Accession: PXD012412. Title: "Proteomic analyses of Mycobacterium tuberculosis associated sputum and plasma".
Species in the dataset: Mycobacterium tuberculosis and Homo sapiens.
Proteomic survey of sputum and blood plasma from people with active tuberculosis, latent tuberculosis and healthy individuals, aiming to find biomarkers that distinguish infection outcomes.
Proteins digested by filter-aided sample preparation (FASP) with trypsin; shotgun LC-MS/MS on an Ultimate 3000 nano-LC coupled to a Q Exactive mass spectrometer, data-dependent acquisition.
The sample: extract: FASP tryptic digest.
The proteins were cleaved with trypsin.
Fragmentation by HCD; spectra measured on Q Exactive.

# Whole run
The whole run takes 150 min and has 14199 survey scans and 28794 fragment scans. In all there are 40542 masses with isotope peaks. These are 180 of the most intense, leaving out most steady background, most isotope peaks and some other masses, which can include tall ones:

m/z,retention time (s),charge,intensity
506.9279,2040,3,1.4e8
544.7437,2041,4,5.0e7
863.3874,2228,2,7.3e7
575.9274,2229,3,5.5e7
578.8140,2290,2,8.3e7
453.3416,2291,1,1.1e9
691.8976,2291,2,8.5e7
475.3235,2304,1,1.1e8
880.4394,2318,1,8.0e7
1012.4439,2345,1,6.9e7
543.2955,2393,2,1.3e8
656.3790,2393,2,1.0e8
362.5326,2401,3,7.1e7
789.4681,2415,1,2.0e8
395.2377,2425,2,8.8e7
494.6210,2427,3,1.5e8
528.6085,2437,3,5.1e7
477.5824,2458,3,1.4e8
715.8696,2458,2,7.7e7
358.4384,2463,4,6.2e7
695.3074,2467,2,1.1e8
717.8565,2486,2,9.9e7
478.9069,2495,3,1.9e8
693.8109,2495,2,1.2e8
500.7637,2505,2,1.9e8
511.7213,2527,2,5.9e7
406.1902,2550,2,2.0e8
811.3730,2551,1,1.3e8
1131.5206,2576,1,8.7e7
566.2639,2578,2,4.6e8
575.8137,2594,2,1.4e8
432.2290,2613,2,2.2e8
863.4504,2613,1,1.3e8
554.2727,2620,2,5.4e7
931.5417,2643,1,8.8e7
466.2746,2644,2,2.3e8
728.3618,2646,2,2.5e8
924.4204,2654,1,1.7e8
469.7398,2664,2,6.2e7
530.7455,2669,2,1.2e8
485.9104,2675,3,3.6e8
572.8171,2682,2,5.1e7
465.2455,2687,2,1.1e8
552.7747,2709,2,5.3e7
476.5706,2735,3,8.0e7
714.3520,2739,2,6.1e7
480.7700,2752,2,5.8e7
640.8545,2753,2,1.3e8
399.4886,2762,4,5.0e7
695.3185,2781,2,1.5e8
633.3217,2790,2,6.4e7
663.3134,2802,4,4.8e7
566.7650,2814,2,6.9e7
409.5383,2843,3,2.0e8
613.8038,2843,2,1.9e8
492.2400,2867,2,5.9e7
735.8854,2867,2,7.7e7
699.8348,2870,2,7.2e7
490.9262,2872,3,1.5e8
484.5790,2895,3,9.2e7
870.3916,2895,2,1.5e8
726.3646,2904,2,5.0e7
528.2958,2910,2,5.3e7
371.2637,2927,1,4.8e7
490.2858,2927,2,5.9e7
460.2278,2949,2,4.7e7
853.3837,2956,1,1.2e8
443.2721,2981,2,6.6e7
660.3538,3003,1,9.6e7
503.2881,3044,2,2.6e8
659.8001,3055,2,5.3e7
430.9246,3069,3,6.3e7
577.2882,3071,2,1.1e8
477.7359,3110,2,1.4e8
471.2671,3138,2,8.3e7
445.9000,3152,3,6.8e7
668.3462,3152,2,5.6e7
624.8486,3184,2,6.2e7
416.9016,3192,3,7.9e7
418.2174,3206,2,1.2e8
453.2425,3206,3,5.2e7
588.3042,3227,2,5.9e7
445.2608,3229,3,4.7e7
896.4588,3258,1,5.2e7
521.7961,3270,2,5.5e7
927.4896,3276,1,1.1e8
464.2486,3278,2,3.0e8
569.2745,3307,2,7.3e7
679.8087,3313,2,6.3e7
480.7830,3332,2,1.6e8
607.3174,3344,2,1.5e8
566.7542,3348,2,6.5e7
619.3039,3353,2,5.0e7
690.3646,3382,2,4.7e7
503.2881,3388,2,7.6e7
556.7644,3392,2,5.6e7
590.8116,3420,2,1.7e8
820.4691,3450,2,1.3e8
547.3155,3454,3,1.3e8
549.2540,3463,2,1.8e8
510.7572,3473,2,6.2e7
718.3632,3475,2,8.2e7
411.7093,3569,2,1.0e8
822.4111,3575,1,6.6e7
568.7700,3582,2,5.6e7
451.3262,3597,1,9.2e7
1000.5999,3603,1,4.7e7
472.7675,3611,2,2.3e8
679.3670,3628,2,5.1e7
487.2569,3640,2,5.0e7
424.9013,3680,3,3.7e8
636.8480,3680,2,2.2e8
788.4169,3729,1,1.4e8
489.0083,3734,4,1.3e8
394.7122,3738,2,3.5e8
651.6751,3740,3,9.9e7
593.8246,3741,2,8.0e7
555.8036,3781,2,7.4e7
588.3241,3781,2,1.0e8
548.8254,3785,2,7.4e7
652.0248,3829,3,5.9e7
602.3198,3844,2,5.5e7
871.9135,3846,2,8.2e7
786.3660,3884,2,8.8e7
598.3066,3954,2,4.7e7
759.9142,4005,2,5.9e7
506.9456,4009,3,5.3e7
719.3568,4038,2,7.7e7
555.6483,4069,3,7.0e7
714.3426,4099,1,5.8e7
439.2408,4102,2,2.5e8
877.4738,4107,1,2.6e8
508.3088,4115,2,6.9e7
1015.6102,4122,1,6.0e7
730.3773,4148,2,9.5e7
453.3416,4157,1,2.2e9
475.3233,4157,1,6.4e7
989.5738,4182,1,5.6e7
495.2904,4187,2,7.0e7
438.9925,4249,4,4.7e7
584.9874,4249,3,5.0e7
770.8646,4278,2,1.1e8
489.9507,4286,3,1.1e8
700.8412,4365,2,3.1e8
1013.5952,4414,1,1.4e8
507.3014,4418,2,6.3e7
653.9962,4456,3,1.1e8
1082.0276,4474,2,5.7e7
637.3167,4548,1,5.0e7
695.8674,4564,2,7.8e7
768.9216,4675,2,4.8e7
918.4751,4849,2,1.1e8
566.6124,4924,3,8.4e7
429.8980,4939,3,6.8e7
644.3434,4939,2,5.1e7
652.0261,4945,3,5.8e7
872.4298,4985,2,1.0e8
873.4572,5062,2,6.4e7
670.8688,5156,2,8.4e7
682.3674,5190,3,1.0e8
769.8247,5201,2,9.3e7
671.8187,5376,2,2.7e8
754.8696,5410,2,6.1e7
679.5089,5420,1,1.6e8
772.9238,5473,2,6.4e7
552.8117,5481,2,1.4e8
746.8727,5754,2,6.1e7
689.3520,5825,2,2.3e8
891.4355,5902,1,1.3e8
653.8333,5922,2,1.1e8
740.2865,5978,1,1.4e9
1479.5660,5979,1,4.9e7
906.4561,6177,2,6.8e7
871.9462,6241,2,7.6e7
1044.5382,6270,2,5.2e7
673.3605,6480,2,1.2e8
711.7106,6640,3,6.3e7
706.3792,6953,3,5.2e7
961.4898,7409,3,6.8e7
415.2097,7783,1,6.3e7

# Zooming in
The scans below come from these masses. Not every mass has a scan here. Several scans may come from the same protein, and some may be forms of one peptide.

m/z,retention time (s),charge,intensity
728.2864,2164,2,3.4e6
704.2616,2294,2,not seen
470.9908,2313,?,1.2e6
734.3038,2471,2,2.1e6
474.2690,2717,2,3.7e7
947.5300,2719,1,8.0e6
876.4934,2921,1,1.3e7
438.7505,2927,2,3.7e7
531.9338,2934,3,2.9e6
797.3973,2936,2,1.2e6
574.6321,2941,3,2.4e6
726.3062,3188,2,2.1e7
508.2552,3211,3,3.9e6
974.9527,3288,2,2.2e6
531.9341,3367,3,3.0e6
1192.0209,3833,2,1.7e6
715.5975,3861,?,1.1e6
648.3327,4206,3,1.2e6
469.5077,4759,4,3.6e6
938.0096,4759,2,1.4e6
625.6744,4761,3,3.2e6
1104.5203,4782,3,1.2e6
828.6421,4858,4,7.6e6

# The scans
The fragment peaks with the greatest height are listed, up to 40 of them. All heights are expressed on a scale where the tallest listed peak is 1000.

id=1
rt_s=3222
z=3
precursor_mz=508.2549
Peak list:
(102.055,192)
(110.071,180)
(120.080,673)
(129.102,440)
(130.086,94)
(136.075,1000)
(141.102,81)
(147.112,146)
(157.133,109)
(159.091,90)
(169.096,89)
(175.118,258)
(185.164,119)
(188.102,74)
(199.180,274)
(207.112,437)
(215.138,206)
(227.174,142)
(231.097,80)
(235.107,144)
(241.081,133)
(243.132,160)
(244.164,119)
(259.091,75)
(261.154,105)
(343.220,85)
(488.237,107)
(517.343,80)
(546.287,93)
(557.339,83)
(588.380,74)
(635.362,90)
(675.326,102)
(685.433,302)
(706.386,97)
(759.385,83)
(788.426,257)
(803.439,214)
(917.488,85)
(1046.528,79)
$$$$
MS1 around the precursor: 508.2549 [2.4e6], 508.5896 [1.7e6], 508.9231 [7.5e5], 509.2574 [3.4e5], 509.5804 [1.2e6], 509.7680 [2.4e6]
Candidates:
#1 AYLEEECPATLRK 99%
Fragment annotation: 136.075 immonium Y; 129.102 y1-H2O; 207.112 a2; 685.433 y6; 102.055 immonium E; 147.112 y1; 235.107 b2; 130.086 y1-NH3; 343.220 y6²⁺; 917.488 y8; 517.343 y4; 1046.528 y9; 588.380 y5

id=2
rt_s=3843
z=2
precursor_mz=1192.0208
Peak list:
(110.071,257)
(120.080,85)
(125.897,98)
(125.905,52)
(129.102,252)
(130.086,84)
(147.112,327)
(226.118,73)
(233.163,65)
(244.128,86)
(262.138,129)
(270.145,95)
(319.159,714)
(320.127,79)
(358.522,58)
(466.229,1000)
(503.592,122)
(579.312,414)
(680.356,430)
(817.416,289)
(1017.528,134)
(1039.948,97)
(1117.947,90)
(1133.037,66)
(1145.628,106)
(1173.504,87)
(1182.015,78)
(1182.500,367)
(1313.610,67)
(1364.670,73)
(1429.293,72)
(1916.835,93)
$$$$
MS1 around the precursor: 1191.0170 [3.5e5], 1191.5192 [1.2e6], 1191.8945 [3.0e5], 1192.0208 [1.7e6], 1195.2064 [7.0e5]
Candidates:
#1 TCVADESAENCDKSLHTLFGDK 90%
Fragment annotation: 466.229 y4; 319.159 y3; 680.356 y6; 579.312 y5; 147.112 y1; 817.416 y7; 110.071 immonium H; 129.102 y1-H2O; 1017.528 y9; 262.138 y2; 1145.628 y10; 244.128 y2-H2O; 120.080 immonium F; 130.086 y1-NH3

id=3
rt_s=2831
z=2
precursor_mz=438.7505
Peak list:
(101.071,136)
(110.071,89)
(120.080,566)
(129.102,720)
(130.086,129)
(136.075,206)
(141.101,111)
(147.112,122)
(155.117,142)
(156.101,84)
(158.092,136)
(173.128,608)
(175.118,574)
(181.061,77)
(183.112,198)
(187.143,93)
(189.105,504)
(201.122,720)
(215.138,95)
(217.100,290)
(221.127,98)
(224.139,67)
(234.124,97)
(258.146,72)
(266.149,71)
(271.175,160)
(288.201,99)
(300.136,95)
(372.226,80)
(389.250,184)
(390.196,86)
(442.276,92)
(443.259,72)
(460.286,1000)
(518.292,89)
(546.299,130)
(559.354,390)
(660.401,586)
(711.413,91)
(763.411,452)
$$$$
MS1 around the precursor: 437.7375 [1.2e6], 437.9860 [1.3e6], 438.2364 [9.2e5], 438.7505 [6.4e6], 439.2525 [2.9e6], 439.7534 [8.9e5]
Candidates:
#1 LCTVATLR 99%
Fragment annotation: 460.286 y4; 201.122 int. TV; 173.128 int. TV-CO; 660.401 y6; 175.118 y1; 189.105 a2; 763.411 y7; 559.354 y5; 217.100 b2; 183.112 int. TV-H2O; 389.250 y3; 271.175 y2-NH3; 158.092 y1-NH3; 288.201 y2; 215.138 int. TL; 300.136 b3-H2O; 187.143 int. TL-CO; 442.276 y4-H2O; 372.226 y3-NH3; 443.259 y4-NH3

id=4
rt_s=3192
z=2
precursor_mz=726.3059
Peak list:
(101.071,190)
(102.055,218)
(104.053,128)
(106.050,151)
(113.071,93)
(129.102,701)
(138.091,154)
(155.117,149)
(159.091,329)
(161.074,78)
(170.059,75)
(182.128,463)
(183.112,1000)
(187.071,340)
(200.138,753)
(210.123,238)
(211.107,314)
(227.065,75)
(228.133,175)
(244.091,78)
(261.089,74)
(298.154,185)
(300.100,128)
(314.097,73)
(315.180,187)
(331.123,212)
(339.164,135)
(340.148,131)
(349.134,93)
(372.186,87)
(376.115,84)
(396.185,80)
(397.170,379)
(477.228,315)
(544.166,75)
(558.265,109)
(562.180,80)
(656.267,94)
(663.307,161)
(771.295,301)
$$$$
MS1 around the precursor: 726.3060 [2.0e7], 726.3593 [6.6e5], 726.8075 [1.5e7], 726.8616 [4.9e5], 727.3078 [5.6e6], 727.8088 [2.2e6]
Candidates:
#1 QVEGMEDWKQDS 90%
Fragment annotation: 200.138 a2; 397.170 b4-NH3; 187.071 int. EG; 159.091 immonium W; 477.228 y4; 211.107 b2-NH3; 771.295 b7-H2O; 210.123 b2-H2O; 102.055 immonium E; 331.123 y3-H2O; 101.071 a1; 315.180 int. WK; 228.133 b2; 663.307 y5; 106.050 y1; 339.164 b3-H2O; 340.148 b3-NH3; 104.053 immonium M; 558.265 int. DWKQ; 656.267 b6-H2O; 349.134 y3; 372.186 int. KQD; 376.115 int. MED; 396.185 b4-H2O; 244.091 int. QD; 261.089 int. ME

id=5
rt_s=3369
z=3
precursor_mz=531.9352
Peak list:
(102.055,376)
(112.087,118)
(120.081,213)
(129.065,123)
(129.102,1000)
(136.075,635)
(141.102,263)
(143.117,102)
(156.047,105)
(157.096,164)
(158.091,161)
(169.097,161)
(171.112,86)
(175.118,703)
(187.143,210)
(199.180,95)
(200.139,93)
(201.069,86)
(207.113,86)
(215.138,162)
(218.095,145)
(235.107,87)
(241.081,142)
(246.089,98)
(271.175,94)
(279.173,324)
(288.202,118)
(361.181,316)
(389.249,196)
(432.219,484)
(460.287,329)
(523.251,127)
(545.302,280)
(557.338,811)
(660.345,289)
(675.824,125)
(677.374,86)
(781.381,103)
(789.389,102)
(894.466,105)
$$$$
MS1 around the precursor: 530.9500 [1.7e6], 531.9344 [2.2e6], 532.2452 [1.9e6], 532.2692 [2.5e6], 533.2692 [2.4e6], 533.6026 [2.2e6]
Candidates:
#1 AKAYLEEECPATLR 99%
Fragment annotation: 557.338 y5; 175.118 y1; 136.075 immonium Y; 102.055 immonium E; 460.287 y4; 279.173 y5²⁺; 660.345 y6; 141.102 int. PA-CO; 187.143 int. TL-CO; 389.249 y3; 215.138 int. TL; 169.097 int. PA; 158.091 y1-NH3; 112.087 immonium R-NH3; 288.202 y2; 789.389 y7; 271.175 b3; 200.139 b2; 235.107 int. AY; 201.069 int. CP; 207.113 int. AY-CO

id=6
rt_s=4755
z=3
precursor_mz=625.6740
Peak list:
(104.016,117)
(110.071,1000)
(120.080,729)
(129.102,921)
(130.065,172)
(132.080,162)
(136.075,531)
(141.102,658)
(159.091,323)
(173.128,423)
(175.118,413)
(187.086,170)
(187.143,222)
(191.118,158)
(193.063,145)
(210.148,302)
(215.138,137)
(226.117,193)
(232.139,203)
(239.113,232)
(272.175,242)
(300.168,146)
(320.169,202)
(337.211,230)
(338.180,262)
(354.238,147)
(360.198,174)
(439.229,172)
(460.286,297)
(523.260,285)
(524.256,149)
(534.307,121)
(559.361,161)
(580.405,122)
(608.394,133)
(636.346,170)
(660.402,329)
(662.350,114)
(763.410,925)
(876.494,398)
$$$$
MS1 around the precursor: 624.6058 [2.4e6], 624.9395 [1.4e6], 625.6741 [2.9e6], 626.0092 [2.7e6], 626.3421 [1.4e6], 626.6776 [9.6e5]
Against scan 3, the neutral mass is about 998.51 Da heavier. Recurring here: that scan's y1, y4, y6 and y7.
Candidates:
#1 SLHTLFGDKLCTVATLR 99%
Fragment annotation: 110.071 immonium H; 763.410 y7; 120.080 immonium F; 173.128 a2; 175.118 y1; 876.494 y8; 660.402 y6; 460.286 y4; 338.180 b3; 239.113 int. HT; 187.143 int. TL-CO; 320.169 b3-H2O; 439.229 b4; 215.138 int. TL; 534.307 b5-H2O; 662.350 y12²⁺

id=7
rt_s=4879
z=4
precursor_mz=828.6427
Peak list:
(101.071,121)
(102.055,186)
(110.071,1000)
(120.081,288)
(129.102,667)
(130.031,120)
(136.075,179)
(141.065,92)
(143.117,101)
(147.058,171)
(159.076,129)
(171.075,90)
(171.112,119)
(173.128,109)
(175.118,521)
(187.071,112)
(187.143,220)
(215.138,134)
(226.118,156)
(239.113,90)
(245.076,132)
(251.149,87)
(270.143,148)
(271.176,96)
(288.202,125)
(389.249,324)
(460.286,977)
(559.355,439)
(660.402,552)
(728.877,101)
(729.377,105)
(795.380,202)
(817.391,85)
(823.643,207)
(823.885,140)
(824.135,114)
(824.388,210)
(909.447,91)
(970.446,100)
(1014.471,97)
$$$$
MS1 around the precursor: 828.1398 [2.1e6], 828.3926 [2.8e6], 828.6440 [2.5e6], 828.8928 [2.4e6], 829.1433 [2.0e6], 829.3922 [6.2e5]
Candidates:
#1 TCVADESAENCDKSLHTLFGDKLC(+71.04)TVATLR 30%
#2 other 70%
Fragment annotation: 110.071 immonium H; 460.286 y4; 660.402 y6; 175.118 y1; 559.355 y5; 389.249 y3; 120.081 immonium F; 187.143 int. TL-CO; 824.388 parent-NH3⁴⁺; 102.055 immonium E; 215.138 int. TL; 245.076 int. DE; 159.076 int. SA; 288.202 y2; 171.112 int. VA; 824.135 parent-H2O⁴⁺; 187.071 int. AD; 143.117 int. VA-CO; 271.176 y2-NH3; 141.065 int. SA-H2O; 239.113 int. HT; 251.149 int. LH

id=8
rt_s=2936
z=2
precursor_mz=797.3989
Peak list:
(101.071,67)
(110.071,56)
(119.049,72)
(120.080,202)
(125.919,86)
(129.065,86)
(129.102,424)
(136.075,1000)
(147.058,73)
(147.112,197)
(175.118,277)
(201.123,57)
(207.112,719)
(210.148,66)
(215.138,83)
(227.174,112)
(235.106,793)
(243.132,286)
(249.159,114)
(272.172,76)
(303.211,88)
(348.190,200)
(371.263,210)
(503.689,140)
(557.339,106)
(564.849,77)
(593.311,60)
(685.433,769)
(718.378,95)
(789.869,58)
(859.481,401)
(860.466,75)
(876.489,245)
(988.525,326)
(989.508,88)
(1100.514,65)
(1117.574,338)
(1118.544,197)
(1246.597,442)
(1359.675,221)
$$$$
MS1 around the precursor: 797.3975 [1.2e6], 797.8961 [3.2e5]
Against scan 1, this peptide measures about 71.04 Da heavier. Shared peaks include scan 1's b2, y1 and y6. Moved by the same mass: that scan's y8 to 988.525, y9 to 1117.574.
Candidates:
#1 AYLEEEC(+71.04)PATLRK 90%
Fragment annotation: 136.075 immonium Y; 235.106 b2; 685.433 y6; 207.112 a2; 1246.597 y10; 129.102 y1-H2O; 859.481 y7; 1117.574 y9; 988.525 y8; 243.132 int. LE; 1359.675 y11; 348.190 b3; 147.112 y1; 303.211 y2; 215.138 int. TL

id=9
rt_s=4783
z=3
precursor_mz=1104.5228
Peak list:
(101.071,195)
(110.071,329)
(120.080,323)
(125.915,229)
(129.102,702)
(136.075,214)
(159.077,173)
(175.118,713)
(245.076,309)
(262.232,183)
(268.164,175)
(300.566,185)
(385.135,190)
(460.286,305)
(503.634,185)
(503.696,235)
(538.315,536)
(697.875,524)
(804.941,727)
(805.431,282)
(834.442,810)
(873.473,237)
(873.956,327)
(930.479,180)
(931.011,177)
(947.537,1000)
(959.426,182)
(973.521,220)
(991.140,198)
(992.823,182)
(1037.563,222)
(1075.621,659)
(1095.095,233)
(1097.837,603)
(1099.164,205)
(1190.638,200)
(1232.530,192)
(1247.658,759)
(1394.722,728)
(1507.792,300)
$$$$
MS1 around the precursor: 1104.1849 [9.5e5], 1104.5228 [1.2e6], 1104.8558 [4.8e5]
Candidates:
#1 TCVADESAENCDKSLHTLFGDKLC(+71.04)TVATLR 35%
#2 other 65%
Fragment annotation: 947.537 y8; 834.442 y7; 1247.658 y11; 1394.722 y12; 804.941 y14²⁺; 175.118 y1; 1075.621 y9; 538.315 y9²⁺; 697.875 y12²⁺; 110.071 immonium H; 120.080 immonium F; 245.076 int. DE; 460.286 y4; 1507.792 y13; 873.473 y15²⁺; 1095.095 y19²⁺; 1037.563 y18²⁺; 973.521 y17²⁺; 1190.638 y10; 959.426 b18²⁺; 159.077 int. SA

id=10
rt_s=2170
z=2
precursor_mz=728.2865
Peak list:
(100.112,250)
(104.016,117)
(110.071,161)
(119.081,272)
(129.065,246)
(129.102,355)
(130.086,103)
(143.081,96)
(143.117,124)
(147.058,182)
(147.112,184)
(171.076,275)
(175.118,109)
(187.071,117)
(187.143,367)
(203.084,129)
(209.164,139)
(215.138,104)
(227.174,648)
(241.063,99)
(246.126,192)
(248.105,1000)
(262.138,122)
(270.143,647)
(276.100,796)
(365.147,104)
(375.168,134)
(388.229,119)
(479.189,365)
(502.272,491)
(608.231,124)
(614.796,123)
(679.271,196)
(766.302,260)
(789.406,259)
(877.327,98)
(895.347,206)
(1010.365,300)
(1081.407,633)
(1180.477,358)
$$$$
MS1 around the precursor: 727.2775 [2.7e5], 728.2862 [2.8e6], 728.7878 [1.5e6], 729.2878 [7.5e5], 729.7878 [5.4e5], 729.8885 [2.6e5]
Candidates:
#1 TC(+71.04)VADESAENCDK 75%
#2 other 25%
Fragment annotation: 248.105 a2; 276.100 b2; 1081.407 y10; 479.189 y4; 1180.477 y11; 129.102 y1-H2O; 1010.365 y9; 766.302 y7; 895.347 y8; 679.271 y6; 147.112 y1; 375.168 b3; 608.231 y5; 262.138 y2; 187.071 int. AD; 365.147 y3; 130.086 y1-NH3; 877.327 y8-H2O

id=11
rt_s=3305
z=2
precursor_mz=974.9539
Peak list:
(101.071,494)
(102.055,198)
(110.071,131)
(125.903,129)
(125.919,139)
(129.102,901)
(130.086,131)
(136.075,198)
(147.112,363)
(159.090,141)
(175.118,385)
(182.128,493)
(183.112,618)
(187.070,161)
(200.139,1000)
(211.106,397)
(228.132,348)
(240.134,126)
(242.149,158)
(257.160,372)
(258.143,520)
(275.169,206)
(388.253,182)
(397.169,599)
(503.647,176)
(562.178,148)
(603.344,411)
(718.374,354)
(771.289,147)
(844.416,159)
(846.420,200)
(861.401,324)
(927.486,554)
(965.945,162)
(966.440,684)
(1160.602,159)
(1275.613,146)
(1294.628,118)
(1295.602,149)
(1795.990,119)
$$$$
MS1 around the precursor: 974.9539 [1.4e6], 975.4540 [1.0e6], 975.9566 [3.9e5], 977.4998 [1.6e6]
Against scan 4, the neutral mass is about 497.30 Da heavier. Recurring here: scan 4's b2. Shifted by that mass: scan 4's y1 to 603.344 (y5 here), y3 to 846.420 (y7 here), y5 to 1160.602 (y9 here).
Candidates:
#1 QVEGMEDWKQDSQLQK 99%
Fragment annotation: 200.139 a2; 129.102 y1-H2O; 966.440 parent-NH3²⁺; 397.169 b4-NH3; 258.143 y2-NH3; 101.071 a1; 603.344 y5; 211.106 b2-NH3; 257.160 y2-H2O; 147.112 y1; 718.374 y6; 228.132 b2; 861.401 y14²⁺; 275.169 y2; 846.420 y7; 102.055 immonium E; 388.253 y3; 965.945 parent-H2O²⁺; 187.070 int. EG; 1160.602 y9; 242.149 int. QL; 771.289 b7-H2O; 1275.613 y10; 159.090 immonium W; 130.086 y1-NH3

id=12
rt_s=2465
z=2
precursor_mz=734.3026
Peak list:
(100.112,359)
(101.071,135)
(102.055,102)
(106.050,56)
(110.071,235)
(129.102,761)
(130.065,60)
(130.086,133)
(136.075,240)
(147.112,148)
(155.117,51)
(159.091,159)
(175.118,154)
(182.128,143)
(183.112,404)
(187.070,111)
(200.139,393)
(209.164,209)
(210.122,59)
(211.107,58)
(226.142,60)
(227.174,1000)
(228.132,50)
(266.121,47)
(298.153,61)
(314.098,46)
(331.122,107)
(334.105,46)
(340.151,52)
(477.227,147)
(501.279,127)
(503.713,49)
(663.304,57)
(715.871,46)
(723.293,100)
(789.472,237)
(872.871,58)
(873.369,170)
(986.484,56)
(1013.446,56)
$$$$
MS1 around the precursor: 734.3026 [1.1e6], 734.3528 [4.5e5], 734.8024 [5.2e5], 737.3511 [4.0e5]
Compared with scan 4, this peptide measures about 15.99 Da heavier. The peaks in common include that scan's b2, y1, y4 and y5.
Candidates:
#1 QVEGM(+15.99)EDWKQDS 80%
#2 other 20%
Fragment annotation: 200.139 a2; 159.091 immonium W; 477.227 y4; 101.071 a1; 331.122 y3-H2O; 102.055 immonium E; 210.122 b2-H2O; 211.107 b2-NH3; 663.304 y5; 106.050 y1; 340.151 b3-NH3; 228.132 b2

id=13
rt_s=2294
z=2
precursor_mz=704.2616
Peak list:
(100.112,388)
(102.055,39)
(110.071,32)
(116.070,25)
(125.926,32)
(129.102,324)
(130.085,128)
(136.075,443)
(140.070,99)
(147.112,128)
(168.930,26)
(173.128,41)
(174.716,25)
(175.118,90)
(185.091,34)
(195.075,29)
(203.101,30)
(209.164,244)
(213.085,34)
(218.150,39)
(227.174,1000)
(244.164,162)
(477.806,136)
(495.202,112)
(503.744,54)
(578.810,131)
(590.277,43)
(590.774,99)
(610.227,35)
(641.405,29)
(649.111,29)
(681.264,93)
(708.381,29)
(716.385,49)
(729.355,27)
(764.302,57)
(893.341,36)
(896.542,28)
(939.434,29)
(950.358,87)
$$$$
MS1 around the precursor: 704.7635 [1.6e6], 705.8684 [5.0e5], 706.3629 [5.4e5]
Candidates:
#1 ETYGEM(+15.99)ADC(+71.04)CAK 40%
#2 other 60%
Fragment annotation: 136.075 immonium Y; 129.102 y1-H2O; 130.085 y1-NH3; 147.112 y1; 495.202 y4; 681.264 y6; 950.358 y9-CH4SO; 764.302 y7-CH4SO; 102.055 a1; 218.150 y2; 893.341 y8-CH4SO; 610.227 y5; 213.085 b2-H2O; 203.101 a2

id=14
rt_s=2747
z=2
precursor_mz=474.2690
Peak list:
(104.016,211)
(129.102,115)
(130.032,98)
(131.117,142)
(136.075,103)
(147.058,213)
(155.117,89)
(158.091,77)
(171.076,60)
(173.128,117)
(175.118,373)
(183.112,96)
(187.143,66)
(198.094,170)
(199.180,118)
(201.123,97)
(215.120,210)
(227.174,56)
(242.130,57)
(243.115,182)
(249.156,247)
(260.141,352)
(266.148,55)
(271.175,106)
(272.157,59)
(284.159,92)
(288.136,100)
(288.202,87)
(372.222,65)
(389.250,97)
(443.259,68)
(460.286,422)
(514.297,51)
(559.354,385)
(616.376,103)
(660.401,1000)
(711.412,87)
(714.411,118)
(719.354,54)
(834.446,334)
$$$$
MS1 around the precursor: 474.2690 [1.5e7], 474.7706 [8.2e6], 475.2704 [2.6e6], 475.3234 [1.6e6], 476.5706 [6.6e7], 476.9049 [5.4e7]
Compared with scan 3, the neutral mass is about 71.04 Da heavier. Recurring here: scan 3's y1, y2, y3, y4, y5 and y6. Shifted by that mass: scan 3's b2 to 288.136, y7 to 834.446.
Candidates:
#1 LC(+71.04)TVATLR 90%
Fragment annotation: 660.401 y6; 460.286 y4; 559.354 y5; 175.118 y1; 260.141 a2; 834.446 y7; 173.128 int. TV-CO; 271.175 y2-NH3; 288.136 b2; 389.250 y3; 201.123 int. TV; 183.112 int. TV-H2O; 288.202 y2; 158.091 y1-NH3; 443.259 y4-NH3; 372.222 y3-NH3; 272.157 int. TVA

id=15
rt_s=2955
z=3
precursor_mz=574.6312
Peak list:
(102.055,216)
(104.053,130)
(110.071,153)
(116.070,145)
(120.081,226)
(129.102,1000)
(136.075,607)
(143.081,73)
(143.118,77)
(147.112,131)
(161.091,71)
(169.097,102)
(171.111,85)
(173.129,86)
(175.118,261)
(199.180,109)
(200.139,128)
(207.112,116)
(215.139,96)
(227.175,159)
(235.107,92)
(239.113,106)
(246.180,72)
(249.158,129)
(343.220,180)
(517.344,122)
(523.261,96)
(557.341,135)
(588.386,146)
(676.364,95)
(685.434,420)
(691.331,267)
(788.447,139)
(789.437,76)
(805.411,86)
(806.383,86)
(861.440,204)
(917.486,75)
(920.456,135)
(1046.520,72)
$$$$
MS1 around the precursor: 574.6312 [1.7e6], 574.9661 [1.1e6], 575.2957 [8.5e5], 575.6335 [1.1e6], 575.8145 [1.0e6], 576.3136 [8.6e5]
Compared with scan 5, the neutral mass is about 128.09 Da heavier. The peaks in common include that scan's b2. Moved by the same mass, divided by the ion's charge: scan 5's y3 to 517.344 (y4 here), y4 to 588.386 (y5 here), y5 to 685.434 (y6 here), y5²⁺ to 343.220 (y6²⁺ here), y6 to 788.447 (y7 here).
Candidates:
#1 AKAYLEEECPATLRK 99%
Fragment annotation: 129.102 y1-H2O; 136.075 immonium Y; 685.434 y6; 102.055 immonium E; 861.440 parent²⁺; 343.220 y6²⁺; 588.386 y5; 788.447 y7; 147.112 y1; 200.139 b2; 517.344 y4; 676.364 b6; 805.411 b7; 917.486 y8; 1046.520 y9

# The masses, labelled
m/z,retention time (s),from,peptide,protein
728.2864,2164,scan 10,TC(+71.04)VADESAENCDK (uncertain),"ALB, if the peptide is right"
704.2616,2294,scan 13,ETYGEM(+15.99)ADC(+71.04)CAK (only a guess),"ALB, if the peptide is right"
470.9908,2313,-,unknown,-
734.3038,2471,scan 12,QVEGM(+15.99)EDWKQDS (uncertain),"AZGP1, if the peptide is right"
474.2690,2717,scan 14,LC(+71.04)TVATLR,ALB
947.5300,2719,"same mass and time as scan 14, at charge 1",LC(+71.04)TVATLR,ALB
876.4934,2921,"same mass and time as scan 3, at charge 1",LCTVATLR,ALB
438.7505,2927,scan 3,LCTVATLR,ALB
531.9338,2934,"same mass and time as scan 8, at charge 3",AYLEEEC(+71.04)PATLRK,AZGP1
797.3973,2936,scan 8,AYLEEEC(+71.04)PATLRK,AZGP1
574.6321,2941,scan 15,AKAYLEEECPATLRK,AZGP1
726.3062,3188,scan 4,QVEGMEDWKQDS,AZGP1
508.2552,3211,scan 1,AYLEEECPATLRK,AZGP1
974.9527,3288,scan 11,QVEGMEDWKQDSQLQK,AZGP1
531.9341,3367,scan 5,AKAYLEEECPATLR,AZGP1
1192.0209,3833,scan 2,TCVADESAENCDKSLHTLFGDK,ALB
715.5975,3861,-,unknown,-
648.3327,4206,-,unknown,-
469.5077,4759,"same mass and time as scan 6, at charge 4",SLHTLFGDKLCTVATLR,ALB
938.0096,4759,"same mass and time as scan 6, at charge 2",SLHTLFGDKLCTVATLR,ALB
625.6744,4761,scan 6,SLHTLFGDKLCTVATLR,ALB
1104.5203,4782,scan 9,TCVADESAENCDKSLHTLFGDKLC(+71.04)TVATLR (only a guess),"ALB, if the peptide is right"
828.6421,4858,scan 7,TCVADESAENCDKSLHTLFGDKLC(+71.04)TVATLR (only a guess),"ALB, if the peptide is right"

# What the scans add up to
- Scans 1, 4, 5, 8, 11 and 15: 5 peptides of Zinc-alpha-2-glycoprotein (AZGP1, P25311). These scans cover residues 76-91 and 178-192 of its 298 residues. Scan 12 may belong here too.
- Scans 2, 3, 6 and 14: 3 peptides of Albumin (ALB, P02768). These scans cover residues 76-105 of its 609 residues. Scans 7, 9, 10 and 13 may belong here too.